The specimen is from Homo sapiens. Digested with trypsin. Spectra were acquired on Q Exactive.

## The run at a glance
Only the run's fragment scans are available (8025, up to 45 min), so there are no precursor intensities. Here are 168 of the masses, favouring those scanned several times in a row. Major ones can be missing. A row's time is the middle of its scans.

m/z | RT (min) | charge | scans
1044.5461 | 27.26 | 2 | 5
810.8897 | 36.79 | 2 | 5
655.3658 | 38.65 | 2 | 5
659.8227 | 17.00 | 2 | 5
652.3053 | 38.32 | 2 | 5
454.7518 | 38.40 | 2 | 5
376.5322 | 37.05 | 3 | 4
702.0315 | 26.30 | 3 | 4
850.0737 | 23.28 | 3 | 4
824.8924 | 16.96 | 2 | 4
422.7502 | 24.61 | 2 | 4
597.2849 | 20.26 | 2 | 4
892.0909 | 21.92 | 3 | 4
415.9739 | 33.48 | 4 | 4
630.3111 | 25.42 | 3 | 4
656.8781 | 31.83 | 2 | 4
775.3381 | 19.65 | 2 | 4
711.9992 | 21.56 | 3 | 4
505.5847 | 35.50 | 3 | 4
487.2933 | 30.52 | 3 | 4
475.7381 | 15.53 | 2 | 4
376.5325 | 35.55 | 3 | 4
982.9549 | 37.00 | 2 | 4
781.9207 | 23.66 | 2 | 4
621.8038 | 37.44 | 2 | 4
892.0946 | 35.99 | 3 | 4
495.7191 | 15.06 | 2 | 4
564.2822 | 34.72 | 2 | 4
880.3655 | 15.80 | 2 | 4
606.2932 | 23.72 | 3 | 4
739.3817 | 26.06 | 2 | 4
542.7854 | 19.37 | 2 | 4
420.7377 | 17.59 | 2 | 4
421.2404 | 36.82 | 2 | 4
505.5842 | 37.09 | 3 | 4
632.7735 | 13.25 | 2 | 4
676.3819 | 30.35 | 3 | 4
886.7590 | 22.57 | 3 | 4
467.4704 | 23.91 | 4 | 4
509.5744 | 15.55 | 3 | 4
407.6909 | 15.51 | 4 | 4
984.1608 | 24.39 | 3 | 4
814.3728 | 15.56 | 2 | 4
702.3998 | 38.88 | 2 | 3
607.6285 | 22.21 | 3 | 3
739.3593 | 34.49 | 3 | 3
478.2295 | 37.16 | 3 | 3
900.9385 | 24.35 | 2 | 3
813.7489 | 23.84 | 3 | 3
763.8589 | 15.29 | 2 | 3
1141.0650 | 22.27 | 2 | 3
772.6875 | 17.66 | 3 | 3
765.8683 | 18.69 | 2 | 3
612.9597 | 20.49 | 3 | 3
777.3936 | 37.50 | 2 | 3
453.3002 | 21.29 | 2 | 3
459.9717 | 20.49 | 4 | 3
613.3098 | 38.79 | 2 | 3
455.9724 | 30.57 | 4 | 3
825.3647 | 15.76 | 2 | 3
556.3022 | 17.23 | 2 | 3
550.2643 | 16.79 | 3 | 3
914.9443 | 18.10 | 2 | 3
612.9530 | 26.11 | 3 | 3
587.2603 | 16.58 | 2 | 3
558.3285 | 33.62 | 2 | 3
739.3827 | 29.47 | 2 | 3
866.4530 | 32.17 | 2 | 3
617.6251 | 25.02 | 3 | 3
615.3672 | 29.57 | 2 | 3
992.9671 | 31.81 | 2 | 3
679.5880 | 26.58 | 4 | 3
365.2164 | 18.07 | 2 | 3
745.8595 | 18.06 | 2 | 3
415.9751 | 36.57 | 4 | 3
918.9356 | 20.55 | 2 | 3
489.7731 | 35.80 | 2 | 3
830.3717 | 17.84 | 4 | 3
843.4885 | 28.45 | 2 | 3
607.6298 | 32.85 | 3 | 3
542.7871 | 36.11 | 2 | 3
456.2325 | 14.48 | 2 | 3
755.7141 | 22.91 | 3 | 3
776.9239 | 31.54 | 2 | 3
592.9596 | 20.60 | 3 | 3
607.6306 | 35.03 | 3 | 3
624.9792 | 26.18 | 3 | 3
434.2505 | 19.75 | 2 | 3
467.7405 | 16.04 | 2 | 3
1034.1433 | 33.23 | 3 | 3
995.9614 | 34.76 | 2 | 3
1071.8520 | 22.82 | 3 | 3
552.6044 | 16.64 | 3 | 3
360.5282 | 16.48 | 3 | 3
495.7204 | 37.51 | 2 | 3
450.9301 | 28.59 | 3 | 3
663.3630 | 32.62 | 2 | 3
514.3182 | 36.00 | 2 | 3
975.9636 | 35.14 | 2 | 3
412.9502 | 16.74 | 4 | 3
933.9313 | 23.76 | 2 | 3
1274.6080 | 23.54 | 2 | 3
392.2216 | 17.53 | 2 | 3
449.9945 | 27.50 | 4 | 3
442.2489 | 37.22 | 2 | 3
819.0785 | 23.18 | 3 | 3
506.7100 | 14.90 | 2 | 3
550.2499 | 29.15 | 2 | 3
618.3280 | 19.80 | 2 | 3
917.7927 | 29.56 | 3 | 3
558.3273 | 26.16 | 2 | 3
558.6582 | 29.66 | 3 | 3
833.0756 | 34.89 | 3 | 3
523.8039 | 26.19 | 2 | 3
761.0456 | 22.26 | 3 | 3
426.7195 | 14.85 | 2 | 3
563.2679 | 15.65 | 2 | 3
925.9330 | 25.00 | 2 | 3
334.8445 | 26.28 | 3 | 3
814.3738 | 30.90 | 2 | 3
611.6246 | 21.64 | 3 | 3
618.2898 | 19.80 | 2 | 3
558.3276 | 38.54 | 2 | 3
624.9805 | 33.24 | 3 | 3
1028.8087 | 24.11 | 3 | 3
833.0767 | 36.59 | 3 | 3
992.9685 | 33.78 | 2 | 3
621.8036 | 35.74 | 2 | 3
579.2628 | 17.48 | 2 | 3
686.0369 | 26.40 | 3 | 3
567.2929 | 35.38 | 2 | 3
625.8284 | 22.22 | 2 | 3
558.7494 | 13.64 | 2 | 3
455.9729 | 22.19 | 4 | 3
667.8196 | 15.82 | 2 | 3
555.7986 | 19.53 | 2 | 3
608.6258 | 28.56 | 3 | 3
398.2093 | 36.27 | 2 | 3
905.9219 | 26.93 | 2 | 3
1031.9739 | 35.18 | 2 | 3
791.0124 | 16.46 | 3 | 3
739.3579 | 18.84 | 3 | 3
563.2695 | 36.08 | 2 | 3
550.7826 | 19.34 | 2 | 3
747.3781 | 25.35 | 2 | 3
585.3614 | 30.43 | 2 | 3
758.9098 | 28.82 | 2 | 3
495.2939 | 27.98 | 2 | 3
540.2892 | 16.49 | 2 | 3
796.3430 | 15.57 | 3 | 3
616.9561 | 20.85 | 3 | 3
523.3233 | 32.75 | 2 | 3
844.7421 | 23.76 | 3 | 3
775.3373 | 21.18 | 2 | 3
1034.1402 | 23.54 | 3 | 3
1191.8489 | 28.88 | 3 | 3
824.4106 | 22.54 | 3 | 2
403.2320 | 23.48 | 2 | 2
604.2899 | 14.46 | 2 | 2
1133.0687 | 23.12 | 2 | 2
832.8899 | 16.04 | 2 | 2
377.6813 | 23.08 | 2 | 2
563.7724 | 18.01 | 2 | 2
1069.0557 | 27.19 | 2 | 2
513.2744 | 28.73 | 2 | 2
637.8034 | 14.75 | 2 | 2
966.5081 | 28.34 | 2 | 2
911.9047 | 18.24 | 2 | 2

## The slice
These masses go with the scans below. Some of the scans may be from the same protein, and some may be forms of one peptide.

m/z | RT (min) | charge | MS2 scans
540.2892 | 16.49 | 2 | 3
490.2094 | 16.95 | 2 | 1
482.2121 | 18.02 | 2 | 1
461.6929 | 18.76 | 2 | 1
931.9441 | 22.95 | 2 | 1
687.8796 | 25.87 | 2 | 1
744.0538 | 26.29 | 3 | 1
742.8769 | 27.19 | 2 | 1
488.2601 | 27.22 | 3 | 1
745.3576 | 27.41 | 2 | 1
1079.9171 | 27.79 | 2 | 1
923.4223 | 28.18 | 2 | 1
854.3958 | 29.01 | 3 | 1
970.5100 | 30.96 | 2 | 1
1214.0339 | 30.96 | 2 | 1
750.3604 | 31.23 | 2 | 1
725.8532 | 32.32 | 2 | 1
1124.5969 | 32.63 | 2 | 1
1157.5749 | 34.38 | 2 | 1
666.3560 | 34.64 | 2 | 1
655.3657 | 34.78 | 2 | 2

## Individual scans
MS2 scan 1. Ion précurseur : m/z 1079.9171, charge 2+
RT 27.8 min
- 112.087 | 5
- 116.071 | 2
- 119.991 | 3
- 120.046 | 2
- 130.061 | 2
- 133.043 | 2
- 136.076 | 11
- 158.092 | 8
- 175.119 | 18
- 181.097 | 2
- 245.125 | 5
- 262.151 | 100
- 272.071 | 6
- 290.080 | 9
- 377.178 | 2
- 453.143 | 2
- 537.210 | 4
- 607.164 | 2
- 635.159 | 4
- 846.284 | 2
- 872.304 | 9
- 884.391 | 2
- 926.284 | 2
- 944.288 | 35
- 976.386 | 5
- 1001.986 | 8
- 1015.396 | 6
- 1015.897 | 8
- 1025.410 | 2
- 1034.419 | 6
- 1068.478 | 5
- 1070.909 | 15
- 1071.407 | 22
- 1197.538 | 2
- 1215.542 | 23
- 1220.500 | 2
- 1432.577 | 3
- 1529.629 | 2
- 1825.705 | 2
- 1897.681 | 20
Likeliest peptide: EC[+57.0215]YC[+57.0215]PPDFPSALYC[+57.0215]DSR + a sodium ion in place of a proton (+21.982 Da) (site open)
Match confidence: 90%
Source protein: Prolargin (PRELP, P51888)
Annotated peaks: 112.087 -> imm. R-NH3; 133.043 -> imm. C(cam); 136.076 -> imm. Y; 158.092 -> y1-NH3; 175.119 -> y1; 245.125 -> y2-NH3; 262.151 -> y2; 272.071 -> b2-H2O; 290.080 -> b2; 377.178 -> y3; 453.143 -> b3; 537.210 -> y4; 884.391 -> y7; 926.284 -> b7-H2O; 944.288 -> b7; 1015.396 -> y16++; 1015.897 -> y16++ isotope; 1068.478 -> y9; 1070.909 -> parent-H2O++; 1071.407 -> parent-NH3++; 1197.538 -> y10-H2O; 1215.542 -> y10; 1432.577 -> y12-NH3; 1529.629 -> y13-NH3; 1897.681 -> b15

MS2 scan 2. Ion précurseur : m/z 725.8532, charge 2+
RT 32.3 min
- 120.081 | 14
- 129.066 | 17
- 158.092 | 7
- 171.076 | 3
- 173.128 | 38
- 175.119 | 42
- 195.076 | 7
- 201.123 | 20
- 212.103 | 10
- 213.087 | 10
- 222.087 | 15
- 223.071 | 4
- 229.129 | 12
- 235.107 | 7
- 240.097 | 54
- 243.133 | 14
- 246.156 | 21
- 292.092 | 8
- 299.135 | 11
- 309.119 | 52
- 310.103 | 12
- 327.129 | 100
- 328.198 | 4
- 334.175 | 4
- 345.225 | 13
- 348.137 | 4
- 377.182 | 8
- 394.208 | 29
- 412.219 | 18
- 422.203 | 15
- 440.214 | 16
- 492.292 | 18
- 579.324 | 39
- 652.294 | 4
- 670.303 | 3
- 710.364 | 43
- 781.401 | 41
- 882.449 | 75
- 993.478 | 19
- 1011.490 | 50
Likeliest peptide: [-17.0265]-QQSLETAMSFVAR
Match confidence: 99%
Source protein: Collagen alpha-3(VI) chain (COL6A3, P12111)
Annotated peaks: 120.081 -> imm. F; 158.092 -> y1-NH3; 173.128 -> internal-SL-CO; 175.119 -> y1; 201.123 -> internal-SL; 212.103 -> a2; 222.087 -> b2-H2O; 223.071 -> b2-NH3; 229.129 -> y2-NH3; 235.107 -> internal-SF; 240.097 -> b2; 243.133 -> internal-LE; 246.156 -> y2; 299.135 -> a3; 309.119 -> b3-H2O; 310.103 -> b3-NH3; 327.129 -> b3; 328.198 -> y3-NH3; 334.175 -> internal-SFV; 345.225 -> y3; 412.219 -> a4; 422.203 -> b4-H2O; 440.214 -> b4; 492.292 -> y4; 579.324 -> y5; 652.294 -> b6-H2O; 670.303 -> b6; 710.364 -> y6; 781.401 -> y7; 882.449 -> y8; 993.478 -> y9-H2O; 1011.490 -> y9

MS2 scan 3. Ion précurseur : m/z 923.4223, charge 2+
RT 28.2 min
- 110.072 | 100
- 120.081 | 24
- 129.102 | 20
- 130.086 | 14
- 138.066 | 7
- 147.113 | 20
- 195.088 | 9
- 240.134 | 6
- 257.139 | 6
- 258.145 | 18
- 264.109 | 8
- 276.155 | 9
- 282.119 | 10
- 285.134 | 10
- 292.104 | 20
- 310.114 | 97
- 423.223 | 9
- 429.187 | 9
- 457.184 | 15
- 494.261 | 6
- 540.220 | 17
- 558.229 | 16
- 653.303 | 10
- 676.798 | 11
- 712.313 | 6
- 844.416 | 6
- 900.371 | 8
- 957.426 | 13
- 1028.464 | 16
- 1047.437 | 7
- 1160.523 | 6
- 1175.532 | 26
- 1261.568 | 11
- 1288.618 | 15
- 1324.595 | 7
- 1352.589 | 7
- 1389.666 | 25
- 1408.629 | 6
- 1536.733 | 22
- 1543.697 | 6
Likeliest peptide: DGHFTLFAPTNEAFEK plus a sodium ion in place of a proton (+21.982 Da), site not determined
Match confidence: 90%
Source protein: Periostin (POSTN, Q15063)
Annotated peaks: 110.072 -> imm. H; 120.081 -> imm. F; 129.102 -> y1-H2O; 130.086 -> y1-NH3; 147.113 -> y1; 195.088 -> internal-GH; 257.139 -> internal-HF-CO; 258.145 -> y2-H2O; 276.155 -> y2; 282.119 -> a3; 285.134 -> internal-HF; 292.104 -> b3-H2O; 310.114 -> b3; 423.223 -> y3; 429.187 -> a4; 457.184 -> b4; 494.261 -> y4; 540.220 -> b5-H2O; 558.229 -> b5; 653.303 -> b6-H2O; 676.798 -> b12++; 712.313 -> b13++; 957.426 -> y8; 1028.464 -> y9; 1175.532 -> y10; 1288.618 -> y11; 1324.595 -> a12; 1352.589 -> b12; 1389.666 -> y12; 1536.733 -> y13

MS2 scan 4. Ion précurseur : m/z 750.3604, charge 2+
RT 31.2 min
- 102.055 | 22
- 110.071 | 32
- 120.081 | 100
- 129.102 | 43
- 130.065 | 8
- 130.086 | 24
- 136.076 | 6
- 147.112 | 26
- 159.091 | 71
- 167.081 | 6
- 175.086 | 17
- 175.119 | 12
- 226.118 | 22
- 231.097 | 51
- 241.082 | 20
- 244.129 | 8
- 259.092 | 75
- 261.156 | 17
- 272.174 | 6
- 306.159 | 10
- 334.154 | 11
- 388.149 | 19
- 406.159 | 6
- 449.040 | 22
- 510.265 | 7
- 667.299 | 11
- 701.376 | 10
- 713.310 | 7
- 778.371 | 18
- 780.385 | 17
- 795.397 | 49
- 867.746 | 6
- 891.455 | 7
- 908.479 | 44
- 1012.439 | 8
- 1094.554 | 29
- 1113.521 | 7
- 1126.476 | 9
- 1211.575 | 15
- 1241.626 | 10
Likeliest peptide: EEFWLGLDNLNK with a sodium ion in place of a proton (+21.982 Da) (unlocalised)
Match confidence: 90%
Source protein: Tenascin (TNC, P24821)
Annotated peaks: 102.055 -> a1; 120.081 -> imm. F; 129.102 -> y1-H2O; 130.086 -> y1-NH3; 147.112 -> y1; 159.091 -> imm. W; 231.097 -> a2; 241.082 -> b2-H2O; 244.129 -> y2-NH3; 259.092 -> b2; 261.156 -> y2; 306.159 -> internal-FW-CO; 334.154 -> internal-FW; 388.149 -> b3-H2O; 406.159 -> b3; 778.371 -> y7-NH3; 795.397 -> y7; 891.455 -> y8-NH3; 908.479 -> y8; 1012.439 -> b8; 1094.554 -> y9; 1126.476 -> b9; 1241.626 -> y10

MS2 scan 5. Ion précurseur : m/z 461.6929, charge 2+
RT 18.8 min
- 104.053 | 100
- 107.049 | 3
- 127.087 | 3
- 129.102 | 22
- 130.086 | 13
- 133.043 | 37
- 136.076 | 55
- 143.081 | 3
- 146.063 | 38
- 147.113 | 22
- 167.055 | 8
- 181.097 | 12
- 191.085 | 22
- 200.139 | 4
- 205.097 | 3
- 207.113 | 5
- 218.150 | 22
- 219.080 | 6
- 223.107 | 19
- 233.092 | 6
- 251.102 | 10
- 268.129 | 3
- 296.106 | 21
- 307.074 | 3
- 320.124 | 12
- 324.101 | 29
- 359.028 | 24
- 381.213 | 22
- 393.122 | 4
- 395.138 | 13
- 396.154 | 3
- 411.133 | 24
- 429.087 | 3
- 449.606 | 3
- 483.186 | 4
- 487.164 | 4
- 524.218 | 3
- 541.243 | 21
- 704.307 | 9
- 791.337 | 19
Likeliest peptide: MSYC[+57.0215]YAK
Match confidence: 99%
Source protein: Fibrillin-1 (FBN1, P35555)
Annotated peaks: 104.053 -> imm. M; 129.102 -> y1-H2O; 130.086 -> y1-NH3; 133.043 -> imm. C(cam); 136.076 -> imm. Y; 147.113 -> y1; 191.085 -> a2; 200.139 -> y2-H2O; 218.150 -> y2; 219.080 -> b2; 223.107 -> internal-SY-CO; 233.092 -> internal-SY-H2O; 251.102 -> internal-SY; 296.106 -> internal-YC[+57.0215]-CO; 324.101 -> internal-YC[+57.0215]; 381.213 -> y3; 393.122 -> internal-SYC[+57.0215]-H2O; 395.138 -> internal-C[+57.0215]YA; 411.133 -> internal-SYC[+57.0215]; 487.164 -> internal-YC[+57.0215]Y; 524.218 -> y4-NH3; 541.243 -> y4; 704.307 -> y5; 791.337 -> y6

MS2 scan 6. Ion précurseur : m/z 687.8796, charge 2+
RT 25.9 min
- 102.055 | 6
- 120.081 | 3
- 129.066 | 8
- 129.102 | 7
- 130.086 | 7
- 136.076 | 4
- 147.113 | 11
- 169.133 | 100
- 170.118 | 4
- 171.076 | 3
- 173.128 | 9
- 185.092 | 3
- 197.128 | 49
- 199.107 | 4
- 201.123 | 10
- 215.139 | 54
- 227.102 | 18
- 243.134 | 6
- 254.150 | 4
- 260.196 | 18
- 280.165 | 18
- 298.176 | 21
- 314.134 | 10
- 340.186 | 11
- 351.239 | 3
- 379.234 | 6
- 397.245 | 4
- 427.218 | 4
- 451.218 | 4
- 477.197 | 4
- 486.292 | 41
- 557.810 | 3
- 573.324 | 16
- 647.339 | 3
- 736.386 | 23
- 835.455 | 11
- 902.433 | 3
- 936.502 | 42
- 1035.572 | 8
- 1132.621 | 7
Likeliest peptide: EIPVTVYSPEIK
Match confidence: 99%
Source protein: a variant or close relative of Periostin (POSTN, Q15063)
Annotated peaks: 102.055 -> a1; 129.102 -> y1-H2O; 130.086 -> y1-NH3; 136.076 -> imm. Y; 147.113 -> y1; 169.133 -> internal-PV-CO; 173.128 -> internal-VT-CO; 185.092 -> internal-SP; 197.128 -> internal-PV; 199.107 -> internal-PE-CO; 201.123 -> internal-VT; 215.139 -> a2; 227.102 -> internal-PE; 243.134 -> b2; 260.196 -> y2; 280.165 -> internal-PVT-H2O; 298.176 -> internal-PVT; 314.134 -> internal-SPE; 340.186 -> b3; 397.245 -> internal-PVTV; 427.218 -> internal-SPEI; 451.218 -> internal-TVYS; 477.197 -> internal-YSPE; 486.292 -> y4; 557.810 -> y10-H2O++; 573.324 -> y5; 647.339 -> internal-PVTVYS; 736.386 -> y6; 835.455 -> y7; 936.502 -> y8; 1035.572 -> y9; 1132.621 -> y10

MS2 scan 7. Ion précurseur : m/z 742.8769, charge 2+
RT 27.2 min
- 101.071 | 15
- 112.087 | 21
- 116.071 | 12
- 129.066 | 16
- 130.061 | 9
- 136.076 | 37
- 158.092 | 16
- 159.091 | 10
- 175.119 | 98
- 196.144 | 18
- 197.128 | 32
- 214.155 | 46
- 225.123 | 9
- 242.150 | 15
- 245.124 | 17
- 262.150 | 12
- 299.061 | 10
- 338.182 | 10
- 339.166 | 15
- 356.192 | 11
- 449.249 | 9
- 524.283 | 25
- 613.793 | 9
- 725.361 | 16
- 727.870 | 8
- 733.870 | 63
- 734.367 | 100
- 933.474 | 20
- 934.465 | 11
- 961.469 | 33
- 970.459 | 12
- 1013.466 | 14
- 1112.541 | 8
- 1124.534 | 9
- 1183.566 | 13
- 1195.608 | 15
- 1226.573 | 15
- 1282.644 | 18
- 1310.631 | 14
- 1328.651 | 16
Likeliest peptide: QINVGNALEYVSR plus a sodium ion in place of a proton (+21.982 Da), site not determined
Match confidence: 90%
Source protein: Collagen alpha-3(VI) chain (COL6A3, P12111)
Annotated peaks: 101.071 -> a1; 112.087 -> imm. R-NH3; 136.076 -> imm. Y; 158.092 -> y1-NH3; 175.119 -> y1; 214.155 -> a2; 225.123 -> b2-NH3; 242.150 -> b2; 245.124 -> y2-NH3; 262.150 -> y2; 338.182 -> b3-H2O; 339.166 -> b3-NH3; 356.192 -> b3; 524.283 -> y4; 613.793 -> y11-NH3++; 733.870 -> parent-H2O++; 734.367 -> parent-NH3++; 933.474 -> a9; 961.469 -> b9; 1013.466 -> y9-NH3; 1112.541 -> y10-NH3; 1124.534 -> b10; 1226.573 -> y11-NH3; 1282.644 -> a12; 1310.631 -> b12

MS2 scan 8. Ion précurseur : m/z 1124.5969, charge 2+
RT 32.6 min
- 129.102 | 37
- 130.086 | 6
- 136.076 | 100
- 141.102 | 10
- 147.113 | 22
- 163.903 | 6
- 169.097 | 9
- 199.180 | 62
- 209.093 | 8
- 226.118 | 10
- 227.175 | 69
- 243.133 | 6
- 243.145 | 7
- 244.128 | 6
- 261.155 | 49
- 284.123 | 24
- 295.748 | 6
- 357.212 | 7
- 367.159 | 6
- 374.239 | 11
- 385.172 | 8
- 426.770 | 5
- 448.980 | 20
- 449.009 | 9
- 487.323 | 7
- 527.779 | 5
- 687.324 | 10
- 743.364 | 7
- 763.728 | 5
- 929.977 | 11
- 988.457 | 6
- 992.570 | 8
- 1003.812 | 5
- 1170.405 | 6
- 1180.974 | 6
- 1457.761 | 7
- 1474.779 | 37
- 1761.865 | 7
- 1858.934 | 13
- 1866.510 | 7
Likeliest peptide: LLYPADTPVGNDQLLEILNK, carrying a sodium ion in place of a proton (+21.982 Da) at an undetermined site
Match confidence: 40%
Next best: anything else [60%]
Source protein: Periostin (POSTN, Q15063), if the peptide is right
Annotated peaks: 129.102 -> y1-H2O; 130.086 -> y1-NH3; 136.076 -> imm. Y; 141.102 -> internal-PA-CO; 147.113 -> y1; 169.097 -> internal-PA; 199.180 -> a2; 227.175 -> b2; 243.145 -> y2-H2O; 244.128 -> y2-NH3; 261.155 -> y2; 284.123 -> internal-PAD; 357.212 -> y3-NH3; 374.239 -> y3; 385.172 -> internal-PADT; 487.323 -> y4; 929.977 -> y17++; 992.570 -> y8; 1457.761 -> y13-NH3; 1474.779 -> y13; 1761.865 -> b16; 1858.934 -> y17

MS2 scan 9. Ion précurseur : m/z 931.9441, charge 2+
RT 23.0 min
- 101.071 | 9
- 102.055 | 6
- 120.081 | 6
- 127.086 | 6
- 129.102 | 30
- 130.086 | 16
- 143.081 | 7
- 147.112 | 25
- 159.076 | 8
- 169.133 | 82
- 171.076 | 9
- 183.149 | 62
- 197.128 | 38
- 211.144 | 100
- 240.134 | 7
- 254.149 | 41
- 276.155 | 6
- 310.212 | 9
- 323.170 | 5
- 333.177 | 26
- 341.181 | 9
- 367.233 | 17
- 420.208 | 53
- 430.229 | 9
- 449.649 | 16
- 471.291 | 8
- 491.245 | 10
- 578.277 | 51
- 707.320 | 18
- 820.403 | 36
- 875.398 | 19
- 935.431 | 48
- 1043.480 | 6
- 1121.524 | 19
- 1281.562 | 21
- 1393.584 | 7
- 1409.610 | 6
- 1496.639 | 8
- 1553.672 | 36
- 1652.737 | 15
Likeliest peptide: LPVGSQC[+57.0215]SVDLESASGEK
Match confidence: 99%
Source protein: Tenascin (TNC, P24821)
Annotated peaks: 101.071 -> imm. Q; 102.055 -> imm. E; 129.102 -> y1-H2O; 130.086 -> y1-NH3; 147.112 -> y1; 159.076 -> internal-SA; 169.133 -> internal-PV-CO; 183.149 -> a2; 197.128 -> internal-PV; 211.144 -> b2; 254.149 -> internal-PVG; 276.155 -> y2; 310.212 -> b3; 333.177 -> y3; 341.181 -> internal-PVGS; 367.233 -> b4; 420.208 -> y4; 491.245 -> y5; 578.277 -> y6; 707.320 -> y7; 820.403 -> y8; 875.398 -> y17++; 935.431 -> y9; 1043.480 -> b10; 1121.524 -> y11; 1281.562 -> y12; 1409.610 -> y13; 1496.639 -> y14; 1553.672 -> y15; 1652.737 -> y16

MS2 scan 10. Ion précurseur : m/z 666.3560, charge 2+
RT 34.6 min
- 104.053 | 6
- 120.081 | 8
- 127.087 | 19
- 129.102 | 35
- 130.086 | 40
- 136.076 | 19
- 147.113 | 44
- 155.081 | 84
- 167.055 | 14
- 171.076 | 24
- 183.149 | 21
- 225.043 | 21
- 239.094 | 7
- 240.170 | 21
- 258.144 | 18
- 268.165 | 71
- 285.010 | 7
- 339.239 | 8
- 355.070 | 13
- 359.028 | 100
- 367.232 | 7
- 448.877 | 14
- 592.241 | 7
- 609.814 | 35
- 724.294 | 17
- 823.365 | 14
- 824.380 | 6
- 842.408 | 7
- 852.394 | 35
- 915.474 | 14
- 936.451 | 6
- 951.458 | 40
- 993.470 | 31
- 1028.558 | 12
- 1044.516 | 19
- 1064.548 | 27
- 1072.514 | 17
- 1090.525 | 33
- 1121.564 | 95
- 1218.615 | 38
Likeliest peptide: LPGLVFLYMEK + a sodium ion in place of a proton (+21.982 Da) (site open)
Match confidence: 90%
Source protein: Prolargin (PRELP, P51888)
Annotated peaks: 104.053 -> imm. M; 120.081 -> imm. F; 127.087 -> internal-PG-CO; 129.102 -> y1-H2O; 130.086 -> y1-NH3; 136.076 -> imm. Y; 147.113 -> y1; 155.081 -> internal-PG; 183.149 -> a2; 240.170 -> a3; 268.165 -> b3; 367.232 -> internal-PGLV; 592.241 -> y4; 609.814 -> y10++; 852.394 -> y6; 951.458 -> y7; 1064.548 -> y8; 1121.564 -> y9; 1218.615 -> y10

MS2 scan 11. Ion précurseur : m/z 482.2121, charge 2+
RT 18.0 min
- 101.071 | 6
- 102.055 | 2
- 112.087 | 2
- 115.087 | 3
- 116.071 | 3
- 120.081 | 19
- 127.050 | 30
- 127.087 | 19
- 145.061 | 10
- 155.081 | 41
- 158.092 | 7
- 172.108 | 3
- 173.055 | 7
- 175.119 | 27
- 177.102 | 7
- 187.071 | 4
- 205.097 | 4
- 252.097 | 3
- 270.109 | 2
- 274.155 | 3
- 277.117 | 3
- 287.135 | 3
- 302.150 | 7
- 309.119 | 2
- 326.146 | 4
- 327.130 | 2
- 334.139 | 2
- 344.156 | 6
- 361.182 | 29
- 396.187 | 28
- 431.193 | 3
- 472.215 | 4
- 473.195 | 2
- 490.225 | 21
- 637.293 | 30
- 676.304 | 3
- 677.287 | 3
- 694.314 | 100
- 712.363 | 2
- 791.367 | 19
Likeliest peptide: GDPGFEGER
Match confidence: 99%
Source protein: Collagen alpha-1(VI) chain (COL6A1, P12109)
Annotated peaks: 102.055 -> imm. E; 112.087 -> imm. R-NH3; 120.081 -> imm. F; 127.087 -> internal-PG-CO; 145.061 -> a2; 155.081 -> internal-PG; 158.092 -> y1-NH3; 173.055 -> b2; 175.119 -> y1; 177.102 -> internal-GF-CO; 187.071 -> internal-EG; 205.097 -> internal-GF; 252.097 -> b3-H2O; 270.109 -> b3; 277.117 -> internal-FE; 287.135 -> y2-NH3; 302.150 -> internal-PGF; 309.119 -> b4-H2O; 327.130 -> b4; 334.139 -> internal-GFE; 344.156 -> y3-NH3; 361.182 -> y3; 396.187 -> y7++; 431.193 -> internal-PGFE; 472.215 -> y4-H2O; 473.195 -> y4-NH3; 490.225 -> y4; 637.293 -> y5; 676.304 -> y6-H2O; 677.287 -> y6-NH3; 694.314 -> y6; 791.367 -> y7

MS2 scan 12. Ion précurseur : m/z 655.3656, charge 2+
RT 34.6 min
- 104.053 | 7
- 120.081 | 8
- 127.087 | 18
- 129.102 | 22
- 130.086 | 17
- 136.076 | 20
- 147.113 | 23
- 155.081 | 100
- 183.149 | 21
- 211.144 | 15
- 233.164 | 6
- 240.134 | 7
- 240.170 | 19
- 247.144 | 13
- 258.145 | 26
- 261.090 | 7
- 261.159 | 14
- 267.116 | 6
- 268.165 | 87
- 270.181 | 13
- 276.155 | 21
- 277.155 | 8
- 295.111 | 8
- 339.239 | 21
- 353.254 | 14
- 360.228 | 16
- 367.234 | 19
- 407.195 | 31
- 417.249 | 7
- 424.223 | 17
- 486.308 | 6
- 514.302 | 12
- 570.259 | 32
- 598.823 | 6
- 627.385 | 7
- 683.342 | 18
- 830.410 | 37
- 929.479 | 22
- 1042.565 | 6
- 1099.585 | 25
Against scan 10, this peptide measures about 21.98 Da lighter. Shared peaks include that scan's b3 and y1. Shifted by that mass: that scan's y4 to 570.259, y6 to 830.410, y7 to 929.479, y8 to 1042.565, y9 to 1099.585.
Likeliest peptide: LPGLVFLYMEK
Match confidence: 99%
Source protein: Prolargin (PRELP, P51888)
Annotated peaks: 104.053 -> imm. M; 120.081 -> imm. F; 127.087 -> internal-PG-CO; 129.102 -> y1-H2O; 130.086 -> y1-NH3; 136.076 -> imm. Y; 147.113 -> y1; 155.081 -> internal-PG; 183.149 -> a2; 211.144 -> b2; 233.164 -> internal-FL-CO; 240.170 -> a3; 247.144 -> internal-VF; 258.145 -> y2-H2O; 261.090 -> internal-ME; 261.159 -> internal-FL; 267.116 -> internal-YM-CO; 268.165 -> b3; 270.181 -> internal-GLV; 276.155 -> y2; 277.155 -> internal-LY; 295.111 -> internal-YM; 360.228 -> internal-LVF; 367.234 -> internal-PGLV; 407.195 -> y3; 417.249 -> internal-GLVF; 424.223 -> internal-FLY; 514.302 -> internal-PGLVF; 570.259 -> y4; 598.823 -> y10++; 627.385 -> b6; 683.342 -> y5; 830.410 -> y6; 929.479 -> y7; 1042.565 -> y8; 1099.585 -> y9

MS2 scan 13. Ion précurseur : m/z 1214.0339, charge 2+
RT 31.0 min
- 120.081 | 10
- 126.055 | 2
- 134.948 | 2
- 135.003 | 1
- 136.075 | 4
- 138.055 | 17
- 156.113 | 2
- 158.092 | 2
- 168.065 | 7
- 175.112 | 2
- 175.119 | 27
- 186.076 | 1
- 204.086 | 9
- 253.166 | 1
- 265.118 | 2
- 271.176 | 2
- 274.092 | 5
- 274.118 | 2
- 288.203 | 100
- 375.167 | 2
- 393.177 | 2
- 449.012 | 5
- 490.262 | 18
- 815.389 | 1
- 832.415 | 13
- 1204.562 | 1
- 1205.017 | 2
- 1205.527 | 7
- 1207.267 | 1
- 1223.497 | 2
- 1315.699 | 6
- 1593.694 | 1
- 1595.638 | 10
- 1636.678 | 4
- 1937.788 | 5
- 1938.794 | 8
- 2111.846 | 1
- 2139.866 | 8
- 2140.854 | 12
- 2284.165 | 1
Likeliest peptide: GSFTYFAPSNEAWDNLDSDIR and a sodium ion in place of a proton (+21.982 Da), position not fixed by the fragments
Match confidence: 40%
Next best: anything else [60%]
Source protein: Periostin (POSTN, Q15063), if the peptide is right
Annotated peaks: 120.081 -> imm. F; 136.075 -> imm. Y; 158.092 -> y1-NH3; 175.119 -> y1; 265.118 -> internal-TY; 271.176 -> y2-NH3; 274.118 -> b3-H2O; 288.203 -> y2; 375.167 -> b4-H2O; 393.177 -> b4; 490.262 -> y4; 815.389 -> y7-NH3; 832.415 -> y7; 1204.562 -> y10; 1205.017 -> parent-H2O++; 1223.497 -> b11; 1595.638 -> b14; 1636.678 -> y14-NH3; 1937.788 -> b17; 1938.794 -> b17 isotope; 2111.846 -> a19; 2139.866 -> b19; 2140.854 -> b19 isotope

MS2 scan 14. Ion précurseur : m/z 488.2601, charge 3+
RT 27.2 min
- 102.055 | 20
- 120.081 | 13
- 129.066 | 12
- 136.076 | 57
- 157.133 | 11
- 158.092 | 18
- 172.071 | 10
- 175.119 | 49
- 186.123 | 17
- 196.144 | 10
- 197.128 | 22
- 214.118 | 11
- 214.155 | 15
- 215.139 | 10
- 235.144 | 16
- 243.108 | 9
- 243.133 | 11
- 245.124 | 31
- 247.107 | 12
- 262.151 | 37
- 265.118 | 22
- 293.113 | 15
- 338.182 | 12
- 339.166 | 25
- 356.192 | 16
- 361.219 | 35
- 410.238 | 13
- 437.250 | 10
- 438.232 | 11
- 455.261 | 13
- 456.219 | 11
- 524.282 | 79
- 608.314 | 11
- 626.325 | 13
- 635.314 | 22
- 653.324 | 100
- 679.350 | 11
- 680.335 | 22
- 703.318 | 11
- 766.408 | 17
Compared with scan 7, the neutral mass is about 21.98 Da lighter. Recurring here: scan 7's b3, y1, y2 and y4.
Likeliest peptide: QINVGNALEYVSR
Match confidence: 99%
Source protein: Collagen alpha-3(VI) chain (COL6A3, P12111)
Annotated peaks: 102.055 -> imm. E; 136.076 -> imm. Y; 158.092 -> y1-NH3; 172.071 -> internal-GN; 175.119 -> y1; 186.123 -> internal-NV-CO; 214.118 -> internal-NV; 214.155 -> a2; 215.139 -> internal-LE-CO; 243.108 -> internal-GNA; 243.133 -> internal-LE; 245.124 -> y2-NH3; 262.151 -> y2; 265.118 -> internal-EY-CO; 293.113 -> internal-EY; 338.182 -> b3-H2O; 339.166 -> b3-NH3; 356.192 -> b3; 361.219 -> y3; 437.250 -> b4-H2O; 438.232 -> b4-NH3; 455.261 -> b4; 524.282 -> y4; 608.314 -> b6-H2O; 626.325 -> b6; 635.314 -> y5-H2O; 653.324 -> y5; 679.350 -> b7-H2O; 680.335 -> b7-NH3; 766.408 -> y6

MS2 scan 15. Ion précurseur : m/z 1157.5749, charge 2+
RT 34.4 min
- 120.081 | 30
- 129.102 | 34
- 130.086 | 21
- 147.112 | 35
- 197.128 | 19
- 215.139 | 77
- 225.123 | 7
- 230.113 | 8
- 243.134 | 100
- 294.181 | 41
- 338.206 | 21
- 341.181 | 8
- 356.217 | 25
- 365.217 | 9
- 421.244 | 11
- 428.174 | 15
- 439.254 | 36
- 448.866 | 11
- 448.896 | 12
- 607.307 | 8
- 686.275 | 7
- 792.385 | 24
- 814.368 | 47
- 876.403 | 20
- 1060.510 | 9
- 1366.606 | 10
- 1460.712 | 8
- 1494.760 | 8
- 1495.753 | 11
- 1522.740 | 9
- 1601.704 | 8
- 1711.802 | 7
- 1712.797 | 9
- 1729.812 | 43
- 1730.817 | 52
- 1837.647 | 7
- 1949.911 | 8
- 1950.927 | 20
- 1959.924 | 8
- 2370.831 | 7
Likeliest peptide: ELLTQPGDWTLFVPTNDAFK and a sodium ion in place of a proton (+21.982 Da), position not fixed by the fragments
Match confidence: 40%
Next best: anything else [60%]
Source protein: Periostin (POSTN, Q15063), if the peptide is right
Annotated peaks: 120.081 -> imm. F; 129.102 -> y1-H2O; 130.086 -> y1-NH3; 147.112 -> y1; 197.128 -> internal-VP; 215.139 -> a2; 225.123 -> b2-H2O; 230.113 -> internal-TQ; 243.134 -> b2; 294.181 -> y2; 338.206 -> b3-H2O; 356.217 -> b3; 365.217 -> y3; 428.174 -> internal-PTND; 439.254 -> b4-H2O; 792.385 -> y7; 876.403 -> b8; 1494.760 -> a13; 1495.753 -> a13 isotope; 1522.740 -> b13; 1711.802 -> y15-H2O; 1712.797 -> y15-NH3; 1729.812 -> y15; 1730.817 -> y15 isotope; 1949.911 -> b17

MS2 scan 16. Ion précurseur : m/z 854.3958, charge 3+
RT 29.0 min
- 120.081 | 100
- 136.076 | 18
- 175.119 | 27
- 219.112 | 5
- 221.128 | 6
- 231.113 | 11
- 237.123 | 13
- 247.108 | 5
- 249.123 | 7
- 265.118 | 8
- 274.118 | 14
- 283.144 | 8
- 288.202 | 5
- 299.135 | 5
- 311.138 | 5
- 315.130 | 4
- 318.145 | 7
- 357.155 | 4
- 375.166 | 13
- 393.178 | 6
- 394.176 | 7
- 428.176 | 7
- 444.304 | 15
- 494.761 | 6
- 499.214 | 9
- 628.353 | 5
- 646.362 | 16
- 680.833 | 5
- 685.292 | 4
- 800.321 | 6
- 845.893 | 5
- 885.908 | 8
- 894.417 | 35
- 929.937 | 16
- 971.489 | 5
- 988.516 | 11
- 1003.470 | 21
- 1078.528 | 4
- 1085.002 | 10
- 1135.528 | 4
Likeliest peptide: GSFTYFAPSNEAWDNLDSDIRR
Match confidence: 99%
Source protein: Periostin (POSTN, Q15063)
Annotated peaks: 120.081 -> imm. F; 136.076 -> imm. Y; 175.119 -> y1; 219.112 -> internal-FA; 221.128 -> internal-FT-CO; 231.113 -> internal-FT-H2O; 237.123 -> internal-TY-CO; 247.108 -> internal-TY-H2O; 249.123 -> internal-FT; 265.118 -> internal-TY; 274.118 -> b3-H2O; 283.144 -> internal-YF-CO; 299.135 -> internal-PSN; 311.138 -> internal-YF; 315.130 -> internal-NEA; 375.166 -> b4-H2O; 393.178 -> b4; 428.176 -> internal-PSNE; 444.304 -> y3; 494.761 -> y8++; 499.214 -> internal-PSNEA; 628.353 -> y5-H2O; 646.362 -> y5; 680.833 -> y11++; 685.292 -> b6-H2O; 845.893 -> y14++; 885.908 -> y15-NH3++; 894.417 -> y15++; 929.937 -> y16++; 971.489 -> y8-NH3; 988.516 -> y8; 1003.470 -> y17++; 1085.002 -> y18++; 1135.528 -> y19++

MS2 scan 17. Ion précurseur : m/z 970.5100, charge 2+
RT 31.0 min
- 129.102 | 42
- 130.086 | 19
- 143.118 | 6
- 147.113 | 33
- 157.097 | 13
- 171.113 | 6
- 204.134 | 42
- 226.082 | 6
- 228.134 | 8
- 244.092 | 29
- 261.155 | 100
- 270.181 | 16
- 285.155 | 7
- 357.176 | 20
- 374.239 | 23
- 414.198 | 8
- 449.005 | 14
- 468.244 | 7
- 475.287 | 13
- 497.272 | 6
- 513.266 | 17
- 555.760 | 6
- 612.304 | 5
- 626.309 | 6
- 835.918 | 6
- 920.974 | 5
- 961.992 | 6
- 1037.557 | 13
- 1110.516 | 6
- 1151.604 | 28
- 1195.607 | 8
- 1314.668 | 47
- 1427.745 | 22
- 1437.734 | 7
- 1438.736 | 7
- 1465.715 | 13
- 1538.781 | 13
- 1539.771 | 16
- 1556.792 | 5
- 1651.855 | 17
Likeliest peptide: VGLNELYNGQILETIGGK and a sodium ion in place of a proton (+21.982 Da), position not fixed by the fragments
Match confidence: 90%
Source protein: Periostin (POSTN, Q15063)
Annotated peaks: 129.102 -> a2; 130.086 -> y1-NH3; 143.118 -> internal-GL-CO; 147.113 -> y1; 157.097 -> b2; 171.113 -> internal-GL; 204.134 -> y2; 226.082 -> internal-NE-H2O; 228.134 -> internal-LN; 244.092 -> internal-NE; 261.155 -> y3; 270.181 -> b3; 285.155 -> internal-GLN; 357.176 -> internal-LNE; 374.239 -> y4; 414.198 -> internal-GLNE; 475.287 -> y5; 513.266 -> b5; 626.309 -> y6; 835.918 -> y15++; 920.974 -> y17++; 961.992 -> parent-NH3++; 1037.557 -> y10; 1151.604 -> y11; 1314.668 -> y12; 1427.745 -> y13; 1437.734 -> a13; 1438.736 -> a13 isotope; 1465.715 -> b13; 1538.781 -> y14-H2O; 1539.771 -> y14-NH3; 1556.792 -> y14

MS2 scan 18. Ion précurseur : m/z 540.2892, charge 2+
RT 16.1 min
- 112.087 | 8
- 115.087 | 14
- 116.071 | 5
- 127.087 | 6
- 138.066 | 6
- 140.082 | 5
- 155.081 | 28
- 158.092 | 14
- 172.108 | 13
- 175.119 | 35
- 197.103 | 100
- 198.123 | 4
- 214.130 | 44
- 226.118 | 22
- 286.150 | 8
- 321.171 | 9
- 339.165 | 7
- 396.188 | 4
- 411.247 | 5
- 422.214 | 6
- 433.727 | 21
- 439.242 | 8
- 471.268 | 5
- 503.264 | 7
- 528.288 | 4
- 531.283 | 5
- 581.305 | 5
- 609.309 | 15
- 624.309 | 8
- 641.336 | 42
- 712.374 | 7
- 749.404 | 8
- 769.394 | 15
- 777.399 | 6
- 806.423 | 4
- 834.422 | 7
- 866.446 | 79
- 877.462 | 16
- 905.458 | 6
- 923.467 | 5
Likeliest peptide: RGSPAPANPGR
Match confidence: 45%
Next best: RATERFSGR [10%]; anything else [45%]
The evidence is split between these peptides.
Source protein: Ribosomal protein S6 kinase alpha-4 (RPS6KA4, O75676), if the peptide is right
Annotated peaks (first sequence): 112.087 -> imm. R-NH3; 127.087 -> internal-PG-CO; 155.081 -> internal-PG; 158.092 -> y1-NH3; 175.119 -> y1; 197.103 -> b2-NH3; 214.130 -> b2; 433.727 -> y9++; 531.283 -> parent-H2O++; 866.446 -> y9; 877.462 -> a10; 905.458 -> b10; 923.467 -> y10

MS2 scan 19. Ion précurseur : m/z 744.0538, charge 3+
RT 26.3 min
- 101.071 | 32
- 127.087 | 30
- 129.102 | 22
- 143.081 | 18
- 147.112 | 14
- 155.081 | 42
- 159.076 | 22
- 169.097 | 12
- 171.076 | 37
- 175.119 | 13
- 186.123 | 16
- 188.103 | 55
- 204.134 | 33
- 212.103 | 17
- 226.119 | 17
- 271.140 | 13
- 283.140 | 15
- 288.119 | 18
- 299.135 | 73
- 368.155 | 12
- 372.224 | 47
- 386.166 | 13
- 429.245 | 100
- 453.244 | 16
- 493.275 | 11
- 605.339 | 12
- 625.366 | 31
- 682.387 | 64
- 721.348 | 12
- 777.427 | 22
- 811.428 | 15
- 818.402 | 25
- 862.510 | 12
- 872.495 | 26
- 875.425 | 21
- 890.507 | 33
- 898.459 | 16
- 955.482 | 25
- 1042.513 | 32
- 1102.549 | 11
Likeliest peptide: GPLGPAGGIGLP[+15.9949]GQSGSEGPVGPAGK
Match confidence: 70%
Next best: anything else [30%]
Source protein: Collagen alpha-3(V) chain (COL5A3, P25940), if the peptide is right
Annotated peaks: 101.071 -> imm. Q; 127.087 -> a2; 129.102 -> y1-H2O; 143.081 -> internal-P[+15.9949]G-CO; 147.112 -> y1; 155.081 -> b2; 169.097 -> internal-PA; 171.076 -> internal-P[+15.9949]G; 186.123 -> y2-H2O; 204.134 -> y2; 226.119 -> internal-GPA; 283.140 -> internal-GPAG; 299.135 -> internal-P[+15.9949]GQ; 372.224 -> y4; 386.166 -> internal-P[+15.9949]GQS; 429.245 -> y5; 453.244 -> internal-PAGGIG; 493.275 -> b6; 625.366 -> y7; 682.387 -> y8; 777.427 -> b10; 811.428 -> y9; 862.510 -> a11; 872.495 -> b11-H2O; 890.507 -> b11; 898.459 -> y10; 955.482 -> y11; 1042.513 -> y12

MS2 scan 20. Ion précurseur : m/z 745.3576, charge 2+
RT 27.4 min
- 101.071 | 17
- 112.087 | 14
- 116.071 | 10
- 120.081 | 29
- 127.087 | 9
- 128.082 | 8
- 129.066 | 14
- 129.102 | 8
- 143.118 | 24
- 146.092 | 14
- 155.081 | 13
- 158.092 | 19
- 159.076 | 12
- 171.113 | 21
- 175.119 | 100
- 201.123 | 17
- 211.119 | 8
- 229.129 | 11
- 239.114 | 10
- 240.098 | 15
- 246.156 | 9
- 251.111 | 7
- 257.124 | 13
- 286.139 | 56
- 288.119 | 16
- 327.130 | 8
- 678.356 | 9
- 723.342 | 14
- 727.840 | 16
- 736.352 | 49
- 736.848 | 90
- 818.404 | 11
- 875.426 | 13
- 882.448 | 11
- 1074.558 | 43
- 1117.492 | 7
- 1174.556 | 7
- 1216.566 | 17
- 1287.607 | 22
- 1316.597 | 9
Likeliest peptide: QQSLETAMSFVAR with a sodium ion in place of a proton (+21.982 Da); the site is not settled
Match confidence: 40%
Next best: anything else [60%]
Source protein: Collagen alpha-3(VI) chain (COL6A3, P12111), if the peptide is right
Annotated peaks: 101.071 -> a1; 112.087 -> imm. R-NH3; 120.081 -> imm. F; 143.118 -> internal-VA-CO; 158.092 -> y1-NH3; 171.113 -> internal-VA; 175.119 -> y1; 201.123 -> internal-SL; 229.129 -> a2; 239.114 -> b2-H2O; 240.098 -> b2-NH3; 246.156 -> y2; 257.124 -> b2; 327.130 -> b3-NH3; 736.352 -> parent-H2O++; 736.848 -> parent-NH3++; 882.448 -> y8; 1216.566 -> y11-NH3

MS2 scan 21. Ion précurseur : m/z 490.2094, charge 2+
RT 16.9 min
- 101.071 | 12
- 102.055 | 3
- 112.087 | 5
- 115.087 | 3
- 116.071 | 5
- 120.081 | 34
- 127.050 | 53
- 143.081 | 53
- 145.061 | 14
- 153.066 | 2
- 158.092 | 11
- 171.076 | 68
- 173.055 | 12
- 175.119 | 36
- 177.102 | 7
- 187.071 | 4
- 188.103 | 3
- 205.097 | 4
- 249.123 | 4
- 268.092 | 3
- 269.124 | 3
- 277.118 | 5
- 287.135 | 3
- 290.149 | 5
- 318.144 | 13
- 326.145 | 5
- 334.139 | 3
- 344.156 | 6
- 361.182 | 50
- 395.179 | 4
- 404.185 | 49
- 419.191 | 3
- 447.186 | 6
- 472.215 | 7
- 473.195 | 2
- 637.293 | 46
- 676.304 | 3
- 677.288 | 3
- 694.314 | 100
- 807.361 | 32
Relative to scan 11, this peptide measures about 15.99 Da heavier. Shared peaks include that scan's b2, y1, y3, y5 and y6. Shifted by that mass, divided by the ion's charge: that scan's y7 to 807.361, y7++ to 404.185.
Likeliest peptide: GDP[+15.9949]GFEGER
Match confidence: 90%
Source protein: Collagen alpha-1(VI) chain (COL6A1, P12109)
Annotated peaks: 102.055 -> imm. E; 112.087 -> imm. R-NH3; 120.081 -> imm. F; 143.081 -> internal-P[+15.9949]G-CO; 145.061 -> a2; 158.092 -> y1-NH3; 171.076 -> internal-P[+15.9949]G; 173.055 -> b2; 175.119 -> y1; 177.102 -> internal-GF-CO; 187.071 -> internal-EG; 205.097 -> internal-GF; 249.123 -> internal-FE-CO; 268.092 -> b3-H2O; 277.118 -> internal-FE; 287.135 -> y2-NH3; 318.144 -> internal-P[+15.9949]GF; 334.139 -> internal-GFE; 344.156 -> y3-NH3; 361.182 -> y3; 395.179 -> y7-H2O++; 404.185 -> y7++; 447.186 -> internal-P[+15.9949]GFE; 472.215 -> y4-H2O; 473.195 -> y4-NH3; 637.293 -> y5; 676.304 -> y6-H2O; 677.288 -> y6-NH3; 694.314 -> y6; 807.361 -> y7

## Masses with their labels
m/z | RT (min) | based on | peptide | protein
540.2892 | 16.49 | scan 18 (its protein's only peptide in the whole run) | RGSPAPANPGR (only a guess) | RPS6KA4, if the peptide is right (rests on one peptide)
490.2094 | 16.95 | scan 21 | GDP[+15.9949]GFEGER | COL6A1
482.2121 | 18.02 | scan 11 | GDPGFEGER | COL6A1
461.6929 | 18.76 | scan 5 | MSYC[+57.0215]YAK | FBN1
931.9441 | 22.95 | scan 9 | LPVGSQC[+57.0215]SVDLESASGEK | TNC
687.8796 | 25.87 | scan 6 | EIPVTVYSPEIK | a variant or close relative of POSTN
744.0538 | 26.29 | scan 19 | GPLGPAGGIGLP[+15.9949]GQSGSEGPVGPAGK (uncertain) | COL5A3, if the peptide is right
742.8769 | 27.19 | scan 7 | QINVGNALEYVSR and a sodium ion in place of a proton (+21.982 Da), position not fixed by the fragments | COL6A3
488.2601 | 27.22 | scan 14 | QINVGNALEYVSR | COL6A3
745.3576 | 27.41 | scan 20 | QQSLETAMSFVAR, carrying a sodium ion in place of a proton (+21.982 Da) at an undetermined site (only a guess) | COL6A3, if the peptide is right
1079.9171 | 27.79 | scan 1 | EC[+57.0215]YC[+57.0215]PPDFPSALYC[+57.0215]DSR + a sodium ion in place of a proton (+21.982 Da) (site open) | PRELP
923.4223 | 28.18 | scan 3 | DGHFTLFAPTNEAFEK and a sodium ion in place of a proton (+21.982 Da), position not fixed by the fragments | POSTN
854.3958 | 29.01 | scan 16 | GSFTYFAPSNEAWDNLDSDIRR | POSTN
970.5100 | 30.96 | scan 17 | VGLNELYNGQILETIGGK + a sodium ion in place of a proton (+21.982 Da) (site open) | POSTN
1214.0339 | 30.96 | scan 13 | GSFTYFAPSNEAWDNLDSDIR + a sodium ion in place of a proton (+21.982 Da) (site open) (only a guess) | POSTN, if the peptide is right
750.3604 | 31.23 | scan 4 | EEFWLGLDNLNK plus a sodium ion in place of a proton (+21.982 Da), site not determined | TNC
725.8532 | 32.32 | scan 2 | [-17.0265]-QQSLETAMSFVAR | COL6A3
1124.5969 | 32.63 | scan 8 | LLYPADTPVGNDQLLEILNK plus a sodium ion in place of a proton (+21.982 Da), site not determined (only a guess) | POSTN, if the peptide is right
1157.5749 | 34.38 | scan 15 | ELLTQPGDWTLFVPTNDAFK with a sodium ion in place of a proton (+21.982 Da); the site is not settled (only a guess) | POSTN, if the peptide is right
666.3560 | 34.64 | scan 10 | LPGLVFLYMEK and a sodium ion in place of a proton (+21.982 Da), position not fixed by the fragments | PRELP
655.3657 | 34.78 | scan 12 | LPGLVFLYMEK | PRELP

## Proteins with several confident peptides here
- Scans 1, 10 and 12: 2 peptides of Prolargin (PRELP, P51888). These scans cover residues 76-92 and 149-159 of its 382 residues.
- Scans 2, 7 and 14: 2 peptides of Collagen alpha-3(VI) chain (COL6A3, P12111). These scans cover residues 1309-1321 and 2484-2496 of its 3177 residues. Scan 20 may belong here too.
- Scans 3, 6, 16 and 17: 4 peptides of Periostin (POSTN, Q15063) or of its close relatives. Scans 8, 13 and 15 may belong here too.
- Scans 4 and 9: 2 peptides of Tenascin (TNC, P24821). These scans cover residues 58-75 and 2052-2063 of its 2201 residues.